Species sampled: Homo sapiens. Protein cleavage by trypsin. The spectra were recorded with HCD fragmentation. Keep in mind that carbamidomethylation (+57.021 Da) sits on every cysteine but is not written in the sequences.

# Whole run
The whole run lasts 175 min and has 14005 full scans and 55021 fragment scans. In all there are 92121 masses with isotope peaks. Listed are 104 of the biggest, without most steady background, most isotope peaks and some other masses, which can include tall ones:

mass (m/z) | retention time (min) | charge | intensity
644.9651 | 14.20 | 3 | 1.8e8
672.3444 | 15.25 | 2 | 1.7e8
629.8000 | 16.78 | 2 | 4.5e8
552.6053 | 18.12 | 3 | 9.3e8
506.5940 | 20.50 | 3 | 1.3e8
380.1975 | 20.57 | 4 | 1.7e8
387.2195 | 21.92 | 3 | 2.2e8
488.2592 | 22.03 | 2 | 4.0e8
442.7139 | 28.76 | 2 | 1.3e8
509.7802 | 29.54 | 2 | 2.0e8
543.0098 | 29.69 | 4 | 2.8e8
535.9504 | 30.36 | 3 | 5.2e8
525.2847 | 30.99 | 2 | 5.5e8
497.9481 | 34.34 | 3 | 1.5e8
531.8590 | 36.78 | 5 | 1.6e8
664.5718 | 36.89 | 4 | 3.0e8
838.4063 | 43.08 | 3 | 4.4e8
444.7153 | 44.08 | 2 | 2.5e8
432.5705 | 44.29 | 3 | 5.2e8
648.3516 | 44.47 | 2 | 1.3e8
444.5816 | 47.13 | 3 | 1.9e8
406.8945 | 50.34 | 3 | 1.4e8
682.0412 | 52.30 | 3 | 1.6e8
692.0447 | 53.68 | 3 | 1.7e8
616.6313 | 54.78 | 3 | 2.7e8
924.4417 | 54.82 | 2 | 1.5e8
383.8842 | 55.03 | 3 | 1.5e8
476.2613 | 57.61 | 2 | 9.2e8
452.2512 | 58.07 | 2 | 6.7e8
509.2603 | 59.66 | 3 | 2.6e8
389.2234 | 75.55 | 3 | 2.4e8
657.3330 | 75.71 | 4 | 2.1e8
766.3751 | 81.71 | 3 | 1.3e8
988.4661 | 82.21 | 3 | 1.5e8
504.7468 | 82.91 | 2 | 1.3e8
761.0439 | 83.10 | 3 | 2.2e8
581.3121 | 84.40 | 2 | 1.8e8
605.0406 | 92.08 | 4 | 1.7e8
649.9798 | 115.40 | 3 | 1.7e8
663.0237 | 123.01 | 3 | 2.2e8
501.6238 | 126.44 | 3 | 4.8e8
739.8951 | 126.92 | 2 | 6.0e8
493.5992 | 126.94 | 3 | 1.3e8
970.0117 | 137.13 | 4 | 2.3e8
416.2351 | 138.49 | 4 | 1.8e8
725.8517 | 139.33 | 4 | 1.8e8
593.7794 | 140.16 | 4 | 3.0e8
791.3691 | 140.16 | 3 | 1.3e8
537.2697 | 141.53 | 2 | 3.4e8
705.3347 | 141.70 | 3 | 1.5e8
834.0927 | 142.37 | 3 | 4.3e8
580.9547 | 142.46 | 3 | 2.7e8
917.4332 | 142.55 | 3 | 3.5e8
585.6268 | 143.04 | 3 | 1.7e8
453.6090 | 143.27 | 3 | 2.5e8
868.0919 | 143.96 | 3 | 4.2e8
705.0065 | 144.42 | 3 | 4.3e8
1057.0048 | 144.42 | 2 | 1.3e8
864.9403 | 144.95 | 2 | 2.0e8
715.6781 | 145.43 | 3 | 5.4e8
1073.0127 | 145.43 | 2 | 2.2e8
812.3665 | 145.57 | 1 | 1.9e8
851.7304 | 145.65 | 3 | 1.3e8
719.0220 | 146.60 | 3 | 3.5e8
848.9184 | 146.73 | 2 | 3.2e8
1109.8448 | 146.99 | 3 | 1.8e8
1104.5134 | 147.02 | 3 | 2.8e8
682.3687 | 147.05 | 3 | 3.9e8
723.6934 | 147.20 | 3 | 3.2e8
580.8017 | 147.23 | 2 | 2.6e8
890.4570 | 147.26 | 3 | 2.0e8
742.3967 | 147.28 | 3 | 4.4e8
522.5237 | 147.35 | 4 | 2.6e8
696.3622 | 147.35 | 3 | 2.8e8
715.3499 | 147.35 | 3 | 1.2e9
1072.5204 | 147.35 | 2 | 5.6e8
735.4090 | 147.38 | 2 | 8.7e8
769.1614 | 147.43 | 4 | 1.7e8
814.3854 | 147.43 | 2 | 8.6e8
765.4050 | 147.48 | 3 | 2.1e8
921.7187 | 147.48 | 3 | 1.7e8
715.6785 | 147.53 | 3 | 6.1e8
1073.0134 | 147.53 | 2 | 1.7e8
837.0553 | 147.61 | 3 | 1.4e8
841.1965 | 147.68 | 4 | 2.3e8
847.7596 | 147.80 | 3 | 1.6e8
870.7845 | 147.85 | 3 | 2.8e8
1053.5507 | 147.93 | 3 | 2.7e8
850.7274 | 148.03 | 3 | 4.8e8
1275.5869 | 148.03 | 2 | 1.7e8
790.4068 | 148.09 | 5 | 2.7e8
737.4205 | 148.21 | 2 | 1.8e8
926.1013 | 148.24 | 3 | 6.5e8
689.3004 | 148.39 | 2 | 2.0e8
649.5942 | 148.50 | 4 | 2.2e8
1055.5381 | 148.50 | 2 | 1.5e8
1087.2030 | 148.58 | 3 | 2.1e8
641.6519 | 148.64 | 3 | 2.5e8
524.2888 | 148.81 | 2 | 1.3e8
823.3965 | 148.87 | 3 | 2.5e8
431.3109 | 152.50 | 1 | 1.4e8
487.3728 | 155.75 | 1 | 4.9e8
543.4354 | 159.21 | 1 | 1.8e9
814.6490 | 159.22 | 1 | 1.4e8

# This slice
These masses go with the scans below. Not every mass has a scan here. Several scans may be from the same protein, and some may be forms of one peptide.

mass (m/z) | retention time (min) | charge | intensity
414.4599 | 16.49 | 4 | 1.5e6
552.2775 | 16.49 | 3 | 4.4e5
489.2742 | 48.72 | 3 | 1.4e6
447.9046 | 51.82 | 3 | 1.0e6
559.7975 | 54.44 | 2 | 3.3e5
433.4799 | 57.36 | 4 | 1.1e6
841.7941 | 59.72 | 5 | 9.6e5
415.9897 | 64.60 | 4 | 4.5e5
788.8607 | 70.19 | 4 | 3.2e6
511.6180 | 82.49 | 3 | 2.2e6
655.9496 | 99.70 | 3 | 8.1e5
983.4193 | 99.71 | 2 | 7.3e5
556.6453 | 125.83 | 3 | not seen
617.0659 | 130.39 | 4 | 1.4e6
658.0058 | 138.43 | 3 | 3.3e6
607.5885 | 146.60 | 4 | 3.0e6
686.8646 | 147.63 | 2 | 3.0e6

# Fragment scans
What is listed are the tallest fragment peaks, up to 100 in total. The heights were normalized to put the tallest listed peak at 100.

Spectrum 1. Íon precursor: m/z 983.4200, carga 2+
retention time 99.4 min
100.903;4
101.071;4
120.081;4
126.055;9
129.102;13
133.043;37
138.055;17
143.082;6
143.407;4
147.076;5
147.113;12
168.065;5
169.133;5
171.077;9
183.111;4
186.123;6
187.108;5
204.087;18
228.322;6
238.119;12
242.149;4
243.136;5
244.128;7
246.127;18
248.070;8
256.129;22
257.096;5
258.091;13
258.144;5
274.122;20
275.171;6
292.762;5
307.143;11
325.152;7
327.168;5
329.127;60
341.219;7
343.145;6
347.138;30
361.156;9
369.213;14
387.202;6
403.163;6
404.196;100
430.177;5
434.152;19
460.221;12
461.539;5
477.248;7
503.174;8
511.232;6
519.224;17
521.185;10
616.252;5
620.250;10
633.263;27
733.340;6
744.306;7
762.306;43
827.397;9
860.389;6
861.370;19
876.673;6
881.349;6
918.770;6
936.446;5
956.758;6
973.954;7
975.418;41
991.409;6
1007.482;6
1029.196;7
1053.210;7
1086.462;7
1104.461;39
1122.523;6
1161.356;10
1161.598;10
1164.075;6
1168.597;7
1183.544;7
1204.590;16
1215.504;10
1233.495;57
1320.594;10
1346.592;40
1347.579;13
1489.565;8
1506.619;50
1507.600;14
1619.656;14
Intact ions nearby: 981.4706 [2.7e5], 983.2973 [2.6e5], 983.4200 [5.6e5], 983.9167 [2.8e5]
Candidate sequences:
- VSCLCLEENVENDPCK, confident, 99%
Assigned peaks:
mz,ion
404.196,y3+
329.127,b3-H2O+
1233.495,y10+
1506.619,y12+
762.306,y6+
975.418,y8+
1346.592,y11+
1104.461,y9+
133.043,immonium C(cam)
347.138,b3+
633.263,y5+
274.122,internal CL
434.152,internal CLC
861.370,y7+
246.127,internal CL-CO
519.224,y4+
258.091,internal PC
129.102,y1-H2O+
147.113,y1+
460.221,b4+
307.143,y2+
521.185,internal SCLC
1215.504,y10-H2O+
620.250,b5+
361.156,internal SCL
248.070,internal SC
1086.462,y9-H2O+
744.306,y6-H2O+
387.202,internal LCL
991.409,b8+
403.163,internal CLE
733.340,b6+
343.145,internal SCL-H2O
187.108,b2+

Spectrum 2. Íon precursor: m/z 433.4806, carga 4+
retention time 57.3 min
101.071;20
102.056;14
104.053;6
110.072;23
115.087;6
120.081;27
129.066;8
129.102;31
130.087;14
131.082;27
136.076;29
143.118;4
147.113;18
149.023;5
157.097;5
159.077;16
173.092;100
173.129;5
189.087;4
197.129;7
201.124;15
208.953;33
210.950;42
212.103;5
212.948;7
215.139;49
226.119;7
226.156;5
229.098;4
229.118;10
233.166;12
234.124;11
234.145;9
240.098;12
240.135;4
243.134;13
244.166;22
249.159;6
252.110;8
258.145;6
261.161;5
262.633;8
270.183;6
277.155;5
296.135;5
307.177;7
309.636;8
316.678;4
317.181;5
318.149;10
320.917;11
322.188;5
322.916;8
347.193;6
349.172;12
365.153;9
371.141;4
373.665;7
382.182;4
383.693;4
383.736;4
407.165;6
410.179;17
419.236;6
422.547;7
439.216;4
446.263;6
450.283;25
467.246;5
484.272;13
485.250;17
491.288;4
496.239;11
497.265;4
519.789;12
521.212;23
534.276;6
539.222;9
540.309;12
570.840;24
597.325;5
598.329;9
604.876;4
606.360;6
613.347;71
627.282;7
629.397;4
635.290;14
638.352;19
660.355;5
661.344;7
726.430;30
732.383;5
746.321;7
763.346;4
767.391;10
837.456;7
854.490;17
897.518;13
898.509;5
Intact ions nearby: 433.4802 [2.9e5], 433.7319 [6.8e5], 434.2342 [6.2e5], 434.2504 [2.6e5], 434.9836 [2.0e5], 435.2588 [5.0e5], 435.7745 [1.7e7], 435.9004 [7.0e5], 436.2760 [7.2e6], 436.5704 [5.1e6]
Candidate sequences:
- LESAHNPQQIYFRK, confident, 99%
Assigned peaks:
mz,ion
613.347,y4+
215.139,a2+
129.102,y1-H2O+
726.430,y5+
136.076,immonium Y
120.081,immonium F
450.283,y3+
110.072,immonium H
101.071,immonium Q
147.113,y1+
410.179,internal SAHN
854.490,y6+
102.056,immonium E
130.087,y1-NH3+
243.134,b2+
540.309,y8++
307.177,y4++
837.456,y6-NH3+
419.236,y6-NH3++
597.325,y9++
296.135,internal SAH
439.216,b8++

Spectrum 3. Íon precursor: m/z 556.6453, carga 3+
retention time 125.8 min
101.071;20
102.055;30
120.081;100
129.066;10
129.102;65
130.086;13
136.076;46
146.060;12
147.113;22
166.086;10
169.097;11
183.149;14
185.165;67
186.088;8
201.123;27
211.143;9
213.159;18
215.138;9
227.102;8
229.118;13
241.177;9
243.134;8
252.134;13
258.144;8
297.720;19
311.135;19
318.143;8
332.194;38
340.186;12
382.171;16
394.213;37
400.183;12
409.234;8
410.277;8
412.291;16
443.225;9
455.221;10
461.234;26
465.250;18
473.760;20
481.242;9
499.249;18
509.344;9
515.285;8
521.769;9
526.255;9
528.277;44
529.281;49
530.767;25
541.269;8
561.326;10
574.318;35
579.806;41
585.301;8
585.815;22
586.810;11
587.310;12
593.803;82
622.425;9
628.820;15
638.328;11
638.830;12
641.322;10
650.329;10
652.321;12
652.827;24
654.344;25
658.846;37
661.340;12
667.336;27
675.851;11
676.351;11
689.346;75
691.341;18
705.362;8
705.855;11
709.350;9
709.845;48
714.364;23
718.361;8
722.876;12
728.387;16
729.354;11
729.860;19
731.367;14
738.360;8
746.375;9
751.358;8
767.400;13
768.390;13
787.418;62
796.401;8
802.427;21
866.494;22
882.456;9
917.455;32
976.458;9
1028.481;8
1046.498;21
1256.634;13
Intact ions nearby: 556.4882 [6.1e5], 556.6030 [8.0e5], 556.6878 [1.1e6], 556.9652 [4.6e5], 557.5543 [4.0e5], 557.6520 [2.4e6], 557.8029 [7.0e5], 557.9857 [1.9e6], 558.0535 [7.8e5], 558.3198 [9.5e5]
Candidate sequences:
- VIKAPIEDLDLEGQK, confident, 99%
Assigned peaks:
mz,ion
689.346,y6+
185.165,a2+
129.102,y1-H2O+
332.194,y3+
574.318,y5+
917.455,y8+
102.055,immonium E
461.234,y4+
147.113,y1+
866.494,b8+
1046.498,y9+
802.427,y7+
101.071,immonium Q
213.159,b2+
412.291,b4+
728.387,y13++
628.820,y11++
1256.634,y11+
130.086,y1-NH3+
340.186,internal PIE
622.425,b6+
443.225,y4-H2O+
509.344,b5+
410.277,internal IKAP
258.144,y2-NH3+
1028.481,y9-H2O+

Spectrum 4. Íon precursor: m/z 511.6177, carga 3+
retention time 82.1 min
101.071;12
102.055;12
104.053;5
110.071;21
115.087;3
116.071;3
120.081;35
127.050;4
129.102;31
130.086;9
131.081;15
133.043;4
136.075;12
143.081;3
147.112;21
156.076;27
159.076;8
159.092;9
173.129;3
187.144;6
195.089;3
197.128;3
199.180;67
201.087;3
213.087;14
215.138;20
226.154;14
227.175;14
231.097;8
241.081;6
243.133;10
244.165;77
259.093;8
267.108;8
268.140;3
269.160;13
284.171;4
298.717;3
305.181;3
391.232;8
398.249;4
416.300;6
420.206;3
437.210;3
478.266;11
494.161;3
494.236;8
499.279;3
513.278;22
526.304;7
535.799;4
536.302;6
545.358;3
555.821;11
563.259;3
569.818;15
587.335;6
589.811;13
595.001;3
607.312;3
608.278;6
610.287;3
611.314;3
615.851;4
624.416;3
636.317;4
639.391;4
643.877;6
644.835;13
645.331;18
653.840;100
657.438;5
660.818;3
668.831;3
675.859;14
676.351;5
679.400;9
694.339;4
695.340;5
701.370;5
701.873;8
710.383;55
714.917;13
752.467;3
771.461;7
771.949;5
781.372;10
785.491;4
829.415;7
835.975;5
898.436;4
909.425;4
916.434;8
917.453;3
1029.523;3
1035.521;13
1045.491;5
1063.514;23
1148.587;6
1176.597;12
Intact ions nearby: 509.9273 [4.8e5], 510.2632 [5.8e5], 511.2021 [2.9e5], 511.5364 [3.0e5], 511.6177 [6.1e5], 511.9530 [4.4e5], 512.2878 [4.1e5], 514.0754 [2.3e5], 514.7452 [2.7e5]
Candidate sequences:
- LLQRIQSSESFPK, confident, 99%
Assigned peaks:
mz,ion
653.840,y11++
244.165,y2+
199.180,a2+
710.383,y12++
120.081,immonium F
129.102,y1-H2O+
147.112,y1+
645.331,y11-NH3++
227.175,b2+
226.154,y2-H2O+
644.835,y11-H2O++
589.811,y10++
101.071,immonium Q
102.055,immonium E
478.266,y4+
781.372,y7+
130.086,y1-NH3+
701.873,y12-NH3++
391.232,y3+
701.370,y12-H2O++
694.339,y6+
909.425,y8+
398.249,internal LQR
624.416,b5+
607.312,y5+

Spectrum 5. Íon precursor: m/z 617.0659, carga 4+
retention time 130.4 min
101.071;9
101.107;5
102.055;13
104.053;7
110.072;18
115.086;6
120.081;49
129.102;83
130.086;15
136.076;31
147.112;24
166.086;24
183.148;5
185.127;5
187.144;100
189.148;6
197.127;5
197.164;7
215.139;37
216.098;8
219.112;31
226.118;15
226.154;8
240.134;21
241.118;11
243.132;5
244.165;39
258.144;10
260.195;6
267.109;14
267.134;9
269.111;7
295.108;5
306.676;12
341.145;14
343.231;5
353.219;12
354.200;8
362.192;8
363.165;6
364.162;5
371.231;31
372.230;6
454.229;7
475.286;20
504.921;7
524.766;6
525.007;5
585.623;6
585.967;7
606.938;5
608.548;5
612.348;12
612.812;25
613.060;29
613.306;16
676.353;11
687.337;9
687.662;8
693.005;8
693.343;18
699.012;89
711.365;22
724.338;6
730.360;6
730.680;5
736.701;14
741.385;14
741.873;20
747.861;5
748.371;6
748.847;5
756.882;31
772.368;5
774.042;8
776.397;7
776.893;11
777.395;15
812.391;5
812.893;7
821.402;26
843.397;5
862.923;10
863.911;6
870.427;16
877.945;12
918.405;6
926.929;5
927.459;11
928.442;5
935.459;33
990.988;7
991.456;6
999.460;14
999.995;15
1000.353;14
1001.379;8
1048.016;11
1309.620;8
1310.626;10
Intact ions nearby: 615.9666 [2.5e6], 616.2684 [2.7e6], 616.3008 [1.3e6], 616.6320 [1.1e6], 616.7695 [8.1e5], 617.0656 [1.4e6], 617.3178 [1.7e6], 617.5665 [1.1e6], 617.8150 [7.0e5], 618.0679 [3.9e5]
Candidate sequences:
- KELPQDLEGARNMIEEHSQLK, confident, 99%
Assigned peaks:
mz,ion
699.012,y18+++
129.102,y1-H2O+
215.139,internal EL-CO
935.459,y16++
756.882,y13++
371.231,b3+
613.060,parent-NH3++++ isotope
821.402,y14++
612.812,parent-NH3++++
147.112,y1+
711.365,b6+
240.134,b2-H2O+
475.286,y4+
741.873,b13++
693.343,b18+++
110.072,immonium H
613.306,parent-NH3++++ 2nd isotope
870.427,y7+
130.086,y1-NH3+
226.118,internal PQ
267.109,internal EH
341.145,internal PQD
741.385,y6+
736.701,y19+++
102.055,immonium E
306.676,y5++
353.219,b3-H2O+
612.348,y5+
877.945,y15++
676.353,b12++
1048.016,y18++
927.459,b16++
241.118,b2-NH3+
862.923,b15++
258.144,b2+
101.071,immonium Q
362.192,y6-H2O++
216.098,internal SQ
354.200,b3-NH3+
454.229,internal LPQD
104.053,immonium M
504.921,y13+++
812.893,y14-NH3++
990.988,y17-NH3++
748.371,y13-NH3++
260.195,y2+
585.623,y15+++
101.107,a1+
812.391,y14-H2O++
243.132,internal EL
343.231,a3+
926.929,y16-NH3++

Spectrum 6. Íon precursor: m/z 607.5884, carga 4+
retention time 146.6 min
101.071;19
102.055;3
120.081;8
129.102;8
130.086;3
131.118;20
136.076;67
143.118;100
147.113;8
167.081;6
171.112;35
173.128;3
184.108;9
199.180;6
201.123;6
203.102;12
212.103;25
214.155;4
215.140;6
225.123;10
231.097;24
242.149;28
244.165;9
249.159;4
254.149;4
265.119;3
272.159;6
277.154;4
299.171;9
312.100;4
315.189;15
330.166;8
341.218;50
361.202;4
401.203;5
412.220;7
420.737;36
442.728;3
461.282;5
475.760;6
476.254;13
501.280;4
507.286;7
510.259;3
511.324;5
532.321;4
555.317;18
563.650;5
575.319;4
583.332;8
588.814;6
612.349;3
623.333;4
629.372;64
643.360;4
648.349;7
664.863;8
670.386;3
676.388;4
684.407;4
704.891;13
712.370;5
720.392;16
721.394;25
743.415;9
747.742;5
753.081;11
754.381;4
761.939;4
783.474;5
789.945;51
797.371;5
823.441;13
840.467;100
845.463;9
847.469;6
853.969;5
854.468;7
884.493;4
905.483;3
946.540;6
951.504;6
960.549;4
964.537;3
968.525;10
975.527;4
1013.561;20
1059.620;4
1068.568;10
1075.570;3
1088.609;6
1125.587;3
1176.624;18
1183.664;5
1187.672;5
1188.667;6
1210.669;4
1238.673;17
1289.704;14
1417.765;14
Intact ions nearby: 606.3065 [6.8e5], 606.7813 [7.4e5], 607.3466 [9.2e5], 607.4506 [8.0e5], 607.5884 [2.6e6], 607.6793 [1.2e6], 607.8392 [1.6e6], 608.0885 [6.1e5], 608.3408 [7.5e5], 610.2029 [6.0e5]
Candidate sequences:
- AVTEVLARTIEYLQPNPASRAK, confident, 99%
Assigned peaks:
mz,ion
143.118,a2+
840.467,y8+
136.076,immonium Y
629.372,y6+
420.737,y8++
171.112,b2+
242.149,internal LQ
212.103,internal PN
231.097,internal TE
101.071,immonium Q
315.189,y6++
476.254,y9-NH3++
823.441,y8-NH3+
203.102,internal TE-CO
753.081,y20+++
968.525,y9+
244.165,a3+
743.415,y7+
184.108,internal PN-CO
583.332,b11-H2O++
664.863,b12-H2O++
129.102,y1-H2O+
330.166,internal VTE
147.113,y1+
412.220,y8-NH3++
951.504,y9-NH3+
272.159,b3+
201.123,y2-NH3+
475.760,y9-H2O++
215.140,internal TI
401.203,b4+
461.282,y4+
1183.664,b11+
975.527,b18-NH3++
676.388,y18+++
532.321,y5+
214.155,internal LQ-CO
254.149,b3-H2O+
277.154,internal YL
249.159,internal YL-CO
643.360,y17+++
102.055,immonium E
612.349,y6-NH3+
964.537,y17++
130.086,y1-NH3+

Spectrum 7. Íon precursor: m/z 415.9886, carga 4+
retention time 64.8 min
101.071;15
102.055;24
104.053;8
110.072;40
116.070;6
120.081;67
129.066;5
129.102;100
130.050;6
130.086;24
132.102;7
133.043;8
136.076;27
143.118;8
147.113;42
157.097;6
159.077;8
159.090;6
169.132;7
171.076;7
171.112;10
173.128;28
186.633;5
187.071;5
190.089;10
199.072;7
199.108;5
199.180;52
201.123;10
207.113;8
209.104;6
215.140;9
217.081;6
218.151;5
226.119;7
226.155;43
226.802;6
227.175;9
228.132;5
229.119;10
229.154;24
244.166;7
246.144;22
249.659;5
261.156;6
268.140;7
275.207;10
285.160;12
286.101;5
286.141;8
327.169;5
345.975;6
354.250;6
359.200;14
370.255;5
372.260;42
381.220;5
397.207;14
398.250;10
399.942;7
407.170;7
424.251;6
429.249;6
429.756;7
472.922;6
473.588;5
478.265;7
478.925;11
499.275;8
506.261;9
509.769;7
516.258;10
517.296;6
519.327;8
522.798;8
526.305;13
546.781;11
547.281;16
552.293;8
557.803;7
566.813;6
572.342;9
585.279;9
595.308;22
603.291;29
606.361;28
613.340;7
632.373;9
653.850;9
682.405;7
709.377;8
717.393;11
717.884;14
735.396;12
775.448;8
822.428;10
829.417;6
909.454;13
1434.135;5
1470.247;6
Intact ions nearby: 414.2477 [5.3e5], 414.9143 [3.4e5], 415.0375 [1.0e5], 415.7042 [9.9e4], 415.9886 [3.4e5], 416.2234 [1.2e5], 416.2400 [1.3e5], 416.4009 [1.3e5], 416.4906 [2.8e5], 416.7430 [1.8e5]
Relative to scan 4, this peptide measures about 128.09 Da heavier. Recurring here: that scan's b2+ and y1+. Moved by the same mass: scan 4's y2+ to 372.260 (y3+ here), y3+ to 519.327 (y4+ here), y4+ to 606.361 (y5+ here), y5+ to 735.396 (y6+ here), y6+ to 822.428 (y7+ here).
Candidate sequences:
- LLQRIQSSESFPKK, confident, 99%
Assigned peaks:
mz,ion
129.102,y1-H2O+
120.081,immonium F
199.180,a2+
372.260,y3+
147.113,y1+
606.361,y5+
130.086,y1-NH3+
102.055,immonium E
101.071,immonium Q
717.884,y12++
359.200,y6-H2O++
526.305,internal QRIQ
909.454,y8+
735.396,y6+
717.393,y6-H2O+
478.925,y12+++
398.250,internal LQR
275.207,y2+
822.428,y7+
227.175,b2+
653.850,y11++
519.327,y4+
709.377,y12-NH3++
354.250,y3-H2O+
566.813,y10-H2O++
186.633,y3++

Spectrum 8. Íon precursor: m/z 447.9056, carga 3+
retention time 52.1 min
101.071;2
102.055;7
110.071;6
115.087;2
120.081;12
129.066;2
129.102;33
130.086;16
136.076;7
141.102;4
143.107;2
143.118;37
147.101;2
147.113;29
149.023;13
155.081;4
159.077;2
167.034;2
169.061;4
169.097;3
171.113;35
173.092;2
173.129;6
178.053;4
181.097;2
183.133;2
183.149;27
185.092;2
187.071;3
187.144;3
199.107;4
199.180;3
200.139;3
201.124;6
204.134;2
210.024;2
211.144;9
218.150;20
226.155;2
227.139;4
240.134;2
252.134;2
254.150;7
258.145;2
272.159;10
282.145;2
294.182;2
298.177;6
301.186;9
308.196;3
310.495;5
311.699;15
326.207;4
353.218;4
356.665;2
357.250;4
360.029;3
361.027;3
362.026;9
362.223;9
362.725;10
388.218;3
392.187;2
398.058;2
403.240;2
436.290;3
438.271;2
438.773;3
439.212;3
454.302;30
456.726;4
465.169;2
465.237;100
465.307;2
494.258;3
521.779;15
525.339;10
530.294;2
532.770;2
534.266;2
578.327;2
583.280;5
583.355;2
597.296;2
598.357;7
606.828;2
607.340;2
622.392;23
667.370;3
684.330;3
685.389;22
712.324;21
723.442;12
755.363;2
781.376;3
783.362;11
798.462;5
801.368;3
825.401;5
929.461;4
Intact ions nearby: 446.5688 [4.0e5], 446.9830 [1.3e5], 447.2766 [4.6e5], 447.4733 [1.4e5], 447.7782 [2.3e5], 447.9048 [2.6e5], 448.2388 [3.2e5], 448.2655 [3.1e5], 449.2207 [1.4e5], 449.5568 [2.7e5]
Candidate sequences:
- EGILPERAEEAK, confident, 99%
Assigned peaks:
mz,ion
465.237,y8++
129.102,y1-H2O+
147.113,y1+
712.324,internal PERAEE
218.150,y2+
130.086,y1-NH3+
521.779,y9++
272.159,a3+
102.055,a1+
201.124,y2-NH3+
583.280,internal PERAE
929.461,y8+
169.061,b2-H2O+
456.726,y8-NH3++
187.071,b2+
200.139,y2-H2O+
606.828,y11++
282.145,b3-H2O+
159.077,a2+
578.327,y10++

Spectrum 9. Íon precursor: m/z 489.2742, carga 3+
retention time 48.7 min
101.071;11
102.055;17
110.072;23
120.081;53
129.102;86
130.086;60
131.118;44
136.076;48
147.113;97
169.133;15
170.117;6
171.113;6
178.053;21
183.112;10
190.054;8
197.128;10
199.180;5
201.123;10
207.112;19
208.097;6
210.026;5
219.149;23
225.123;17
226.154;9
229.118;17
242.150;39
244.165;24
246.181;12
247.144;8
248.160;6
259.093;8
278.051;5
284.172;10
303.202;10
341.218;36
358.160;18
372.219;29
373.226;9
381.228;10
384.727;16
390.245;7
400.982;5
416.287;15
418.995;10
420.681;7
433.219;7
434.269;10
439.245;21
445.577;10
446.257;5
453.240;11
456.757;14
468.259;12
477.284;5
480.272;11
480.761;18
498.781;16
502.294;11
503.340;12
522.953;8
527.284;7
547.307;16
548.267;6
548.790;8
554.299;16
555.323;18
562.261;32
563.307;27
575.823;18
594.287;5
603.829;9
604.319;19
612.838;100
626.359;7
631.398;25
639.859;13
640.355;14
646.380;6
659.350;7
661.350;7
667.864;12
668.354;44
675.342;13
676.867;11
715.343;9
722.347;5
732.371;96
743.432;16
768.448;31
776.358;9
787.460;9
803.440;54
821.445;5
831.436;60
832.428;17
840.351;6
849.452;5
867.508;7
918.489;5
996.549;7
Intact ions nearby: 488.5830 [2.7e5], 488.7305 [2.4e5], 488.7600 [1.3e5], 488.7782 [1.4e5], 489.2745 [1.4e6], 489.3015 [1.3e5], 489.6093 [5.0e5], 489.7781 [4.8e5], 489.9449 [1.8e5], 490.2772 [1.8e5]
Candidate sequences:
- LQVEEVHQLSRK, confident, 99%
Assigned peaks:
mz,ion
612.838,y10++
147.113,y1+
129.102,y1-H2O+
130.086,y1-NH3+
668.354,y11-NH3++
242.150,b2+
341.218,b3+
768.448,y6+
563.307,y9++
110.072,immonium H
604.319,y10-NH3++
358.160,internal VEE
102.055,immonium E
225.123,b2-NH3+
384.727,y6++
498.781,y8++
554.299,y9-H2O++
667.864,y11-H2O++
101.071,immonium Q
676.867,y11++
603.829,y10-H2O++
996.549,y8+
390.245,y3+
867.508,y7+
Probably mixed in: RFEELGVK (2+), giving y2+ 246.181, y3+ 303.202, y4+ 416.287, b3+ 433.219, b4+ 562.261, b5+ 675.342, b6+ 732.371, y7+ 821.445, b7+ 831.436

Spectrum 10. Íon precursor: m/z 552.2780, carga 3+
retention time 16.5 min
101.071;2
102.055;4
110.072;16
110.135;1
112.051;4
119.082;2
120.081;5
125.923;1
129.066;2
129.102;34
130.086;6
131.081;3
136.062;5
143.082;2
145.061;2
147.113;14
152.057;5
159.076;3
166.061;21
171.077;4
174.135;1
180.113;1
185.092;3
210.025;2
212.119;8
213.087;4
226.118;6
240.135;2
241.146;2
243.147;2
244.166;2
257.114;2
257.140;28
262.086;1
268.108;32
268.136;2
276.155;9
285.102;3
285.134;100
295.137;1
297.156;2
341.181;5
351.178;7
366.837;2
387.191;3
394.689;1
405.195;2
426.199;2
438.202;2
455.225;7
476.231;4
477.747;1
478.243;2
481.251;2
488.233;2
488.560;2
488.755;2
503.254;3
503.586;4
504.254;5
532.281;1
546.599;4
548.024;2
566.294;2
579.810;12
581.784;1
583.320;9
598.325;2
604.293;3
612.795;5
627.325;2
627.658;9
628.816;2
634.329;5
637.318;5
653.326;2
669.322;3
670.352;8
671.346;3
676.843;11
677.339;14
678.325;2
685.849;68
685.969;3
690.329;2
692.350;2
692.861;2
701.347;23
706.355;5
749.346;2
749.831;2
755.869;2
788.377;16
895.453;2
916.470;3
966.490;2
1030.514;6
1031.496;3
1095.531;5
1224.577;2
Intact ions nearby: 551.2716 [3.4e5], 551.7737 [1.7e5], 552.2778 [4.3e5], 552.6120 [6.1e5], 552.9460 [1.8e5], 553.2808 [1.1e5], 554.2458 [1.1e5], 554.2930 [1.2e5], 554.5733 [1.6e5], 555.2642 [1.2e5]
Candidate sequences:
- FHPDKNKSPQAEEK, confident, 99%
Assigned peaks:
mz,ion
285.134,b2+
685.849,y12++
129.102,y1-H2O+
257.140,a2+
701.347,y6+
788.377,y7+
110.072,immonium H
147.113,y1+
677.339,y12-NH3++
579.810,y10++
676.843,y12-H2O++
276.155,y2+
583.320,internal PDKNK
670.352,internal PDKNKS
351.178,y6++
455.225,internal PDKN
130.086,y1-NH3+
1030.514,y9+
226.118,internal PQ
637.318,y11++
341.181,internal PDK
120.081,immonium F
503.586,y13+++ isotope
213.087,internal PD
546.599,parent-NH3+++
476.231,y4+
102.055,immonium E
604.293,y5+
916.470,y8+
185.092,internal SP
503.254,y13+++
387.191,y3-H2O+
243.147,internal KN
426.199,internal PQAE
690.329,b12++
101.071,immonium Q
297.156,internal PQA
628.816,y11-NH3++
478.243,internal HPDK
405.195,y3+
394.689,y7++
581.784,b10-NH3++
477.747,b8++

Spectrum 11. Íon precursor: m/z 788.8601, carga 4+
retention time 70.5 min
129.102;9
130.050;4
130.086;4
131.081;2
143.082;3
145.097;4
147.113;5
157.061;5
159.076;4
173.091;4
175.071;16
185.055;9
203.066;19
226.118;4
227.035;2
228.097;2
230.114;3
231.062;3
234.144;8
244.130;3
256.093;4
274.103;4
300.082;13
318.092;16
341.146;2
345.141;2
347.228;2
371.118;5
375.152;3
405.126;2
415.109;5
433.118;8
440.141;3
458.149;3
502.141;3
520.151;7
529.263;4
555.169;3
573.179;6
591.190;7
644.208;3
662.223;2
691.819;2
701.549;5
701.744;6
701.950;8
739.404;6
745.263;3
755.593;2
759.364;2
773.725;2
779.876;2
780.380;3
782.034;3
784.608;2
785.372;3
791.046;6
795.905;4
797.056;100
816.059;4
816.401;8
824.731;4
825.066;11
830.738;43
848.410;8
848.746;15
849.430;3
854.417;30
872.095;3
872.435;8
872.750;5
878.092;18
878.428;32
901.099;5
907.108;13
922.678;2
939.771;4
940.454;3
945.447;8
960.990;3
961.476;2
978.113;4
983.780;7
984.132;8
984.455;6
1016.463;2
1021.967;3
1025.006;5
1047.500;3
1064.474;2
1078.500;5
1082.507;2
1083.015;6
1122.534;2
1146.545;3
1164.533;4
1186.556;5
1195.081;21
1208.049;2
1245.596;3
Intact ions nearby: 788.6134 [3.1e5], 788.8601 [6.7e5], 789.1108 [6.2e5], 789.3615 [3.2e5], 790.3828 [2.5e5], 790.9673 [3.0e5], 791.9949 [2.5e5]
Candidate sequences:
- DSDDSAATPQDETVEERGRNEGLSSGTLSK selected as M+1, probable, 90%
Assigned peaks:
mz,ion
797.056,y22+++
830.738,y23+++
878.428,y25+++ isotope
854.417,y24+++
1195.081,y22++
203.066,b2+
878.092,y25+++
318.092,b3+
175.071,a2+
300.082,b3-H2O+
907.108,y26+++
185.055,b2-H2O+
129.102,y1-H2O+
433.118,b4+
234.144,y2+
945.447,y27+++
520.151,b5+
591.190,b6+
983.780,y28+++
573.179,b6-H2O+
147.113,y1+
1025.006,y19++
415.109,b4-H2O+
1186.556,y22-NH3++
274.103,internal DSA
130.086,y1-NH3+
256.093,internal DSA-H2O
173.091,internal AT
226.118,internal PQ
145.097,internal AT-CO
795.905,y15++
159.076,internal SA
644.208,b7-H2O+
502.141,b5-H2O+
143.082,internal AA
230.114,internal SAA
231.062,internal DD
745.263,b8-H2O+
244.130,internal AAT
1245.596,y23++
1146.545,y21++
345.141,internal DSAA
131.081,internal SA-CO
347.228,y3+
961.476,y10-NH3+
341.146,internal PQD
662.223,b7+
405.126,a4+

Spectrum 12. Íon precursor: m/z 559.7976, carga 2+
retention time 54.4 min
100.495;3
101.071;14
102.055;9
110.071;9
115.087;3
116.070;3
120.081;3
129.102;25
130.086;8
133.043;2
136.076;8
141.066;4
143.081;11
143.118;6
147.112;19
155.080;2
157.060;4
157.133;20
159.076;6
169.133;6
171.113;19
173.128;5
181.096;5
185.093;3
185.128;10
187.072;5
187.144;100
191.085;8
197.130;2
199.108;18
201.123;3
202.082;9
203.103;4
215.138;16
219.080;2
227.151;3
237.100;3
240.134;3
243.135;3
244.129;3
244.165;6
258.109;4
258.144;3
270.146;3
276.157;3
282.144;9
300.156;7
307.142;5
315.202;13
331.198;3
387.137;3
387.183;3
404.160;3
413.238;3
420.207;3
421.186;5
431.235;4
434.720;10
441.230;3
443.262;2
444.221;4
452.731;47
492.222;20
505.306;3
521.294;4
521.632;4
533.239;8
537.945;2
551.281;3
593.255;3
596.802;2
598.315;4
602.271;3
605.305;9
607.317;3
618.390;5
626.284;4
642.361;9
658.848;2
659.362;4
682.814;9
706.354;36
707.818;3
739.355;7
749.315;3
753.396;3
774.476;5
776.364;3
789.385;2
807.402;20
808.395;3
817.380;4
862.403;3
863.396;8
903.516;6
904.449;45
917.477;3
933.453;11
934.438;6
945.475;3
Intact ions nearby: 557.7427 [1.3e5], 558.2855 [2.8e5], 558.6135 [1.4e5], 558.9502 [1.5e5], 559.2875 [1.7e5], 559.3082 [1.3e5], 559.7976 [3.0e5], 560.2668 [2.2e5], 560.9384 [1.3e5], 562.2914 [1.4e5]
Candidate sequences:
- TIPTTIANCK, confident, 99%
Assigned peaks:
mz,ion
187.144,a2+
452.731,y8++
904.449,y8+
706.354,y6+
129.102,y1-H2O+
807.402,y7+
492.222,y4+
157.133,internal IA-CO
147.112,y1+
171.113,internal PT-CO
199.108,internal PT
215.138,b2+
185.128,internal IA
282.144,internal PTT-H2O
605.305,y5+
130.086,y1-NH3+
300.156,internal PTT
307.142,y2+
181.096,internal PT-H2O
421.186,y3+
203.103,internal TT
444.221,y8-NH3++
598.315,internal PTTIAN
413.238,b4+
404.160,y3-NH3+
551.281,parent-NH3++
185.093,internal TT-H2O
133.043,immonium C(cam)
197.130,b2-H2O+
789.385,y7-H2O+

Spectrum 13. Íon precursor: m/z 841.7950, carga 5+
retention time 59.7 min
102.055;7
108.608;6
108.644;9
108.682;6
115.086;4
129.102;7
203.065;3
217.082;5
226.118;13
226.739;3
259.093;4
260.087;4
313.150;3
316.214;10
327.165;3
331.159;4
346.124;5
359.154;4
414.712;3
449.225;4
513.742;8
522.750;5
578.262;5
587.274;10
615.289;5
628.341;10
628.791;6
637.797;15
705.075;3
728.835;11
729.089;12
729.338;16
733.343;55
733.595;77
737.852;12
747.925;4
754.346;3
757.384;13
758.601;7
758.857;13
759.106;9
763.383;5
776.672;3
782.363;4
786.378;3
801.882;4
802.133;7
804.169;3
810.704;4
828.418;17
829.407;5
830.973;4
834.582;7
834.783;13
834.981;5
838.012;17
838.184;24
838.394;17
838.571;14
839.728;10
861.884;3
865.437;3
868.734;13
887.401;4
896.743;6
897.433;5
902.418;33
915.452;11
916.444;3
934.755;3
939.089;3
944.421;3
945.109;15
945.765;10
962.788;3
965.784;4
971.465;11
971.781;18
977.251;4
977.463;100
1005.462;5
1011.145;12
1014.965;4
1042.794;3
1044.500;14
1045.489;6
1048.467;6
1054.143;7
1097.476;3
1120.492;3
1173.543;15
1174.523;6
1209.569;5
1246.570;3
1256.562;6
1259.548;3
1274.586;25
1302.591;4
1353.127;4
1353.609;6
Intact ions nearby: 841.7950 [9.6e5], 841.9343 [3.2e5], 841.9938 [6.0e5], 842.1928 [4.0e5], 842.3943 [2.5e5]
Candidate sequences:
- TDRVGVEASEETPQTSSSSARPGTPSDHQSQEASQFERK selected as M+1, probable, 90%
Assigned peaks:
mz,ion
977.463,y27+++
902.418,y25+++
1274.586,b12+
838.184,parent-NH3^5
828.418,b8+
729.338,y12-NH3++
637.797,b12++
1173.543,b11+
945.109,y26+++
1044.500,b10+
226.118,internal PQ
757.384,b7+
868.734,y24+++
1011.145,y28+++
737.852,y12++
915.452,b9+
628.341,b6+
587.274,b11++
839.728,y23+++
513.742,b10-H2O++
129.102,y1-H2O+
102.055,immonium E
1054.143,y29+++
1256.562,b12-H2O+
1353.609,b13-H2O+
628.791,b12-H2O++
522.750,b10++
1209.569,y10+
217.082,b2+
578.262,b11-H2O++
346.124,internal SEE
897.433,b9-H2O+
810.704,y22+++
887.401,y15++
1353.127,y25++
1014.965,y18++
259.093,internal EE
449.225,b9-H2O++
1302.591,y24++
203.065,internal SD
327.165,internal TPQ
786.378,y13-H2O++
865.437,y7+
414.712,b8++

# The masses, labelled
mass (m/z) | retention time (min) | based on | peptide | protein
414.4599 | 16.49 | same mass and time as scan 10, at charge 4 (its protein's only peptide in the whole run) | FHPDKNKSPQAEEK | DNAJB4 (rests on one peptide)
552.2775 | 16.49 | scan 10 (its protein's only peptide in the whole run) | FHPDKNKSPQAEEK | DNAJB4 (rests on one peptide)
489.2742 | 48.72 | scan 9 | LQVEEVHQLSRK | DIABLO
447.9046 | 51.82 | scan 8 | EGILPERAEEAK | ENSA
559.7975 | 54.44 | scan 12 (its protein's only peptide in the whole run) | TIPTTIANCK | PHLPP2 (rests on one peptide)
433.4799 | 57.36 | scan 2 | LESAHNPQQIYFRK | AGTPBP1
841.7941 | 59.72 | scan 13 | TDRVGVEASEETPQTSSSSARPGTPSDHQSQEASQFERK selected as M+1 | GIGYF2
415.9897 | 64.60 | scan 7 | LLQRIQSSESFPKK | TRIO
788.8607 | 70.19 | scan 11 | DSDDSAATPQDETVEERGRNEGLSSGTLSK selected as M+1 | TRIO
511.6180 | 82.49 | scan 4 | LLQRIQSSESFPK | TRIO
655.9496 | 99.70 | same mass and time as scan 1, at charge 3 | VSCLCLEENVENDPCK | TRIO
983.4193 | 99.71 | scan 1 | VSCLCLEENVENDPCK | TRIO
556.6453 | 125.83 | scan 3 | VIKAPIEDLDLEGQK | TRIO
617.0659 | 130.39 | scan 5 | KELPQDLEGARNMIEEHSQLK | TRIO
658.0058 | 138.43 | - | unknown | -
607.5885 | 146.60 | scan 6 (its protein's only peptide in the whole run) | AVTEVLARTIEYLQPNPASRAK | SH3GL1 (rests on one peptide)
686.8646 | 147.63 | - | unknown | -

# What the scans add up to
- Scans 1, 3, 4, 5, 7 and 11: 6 peptides of Triple functional domain protein (TRIO, O75962). These scans cover residues 244-264, 267-295, 1817-1846 and 2220-2235 of its 3097 residues.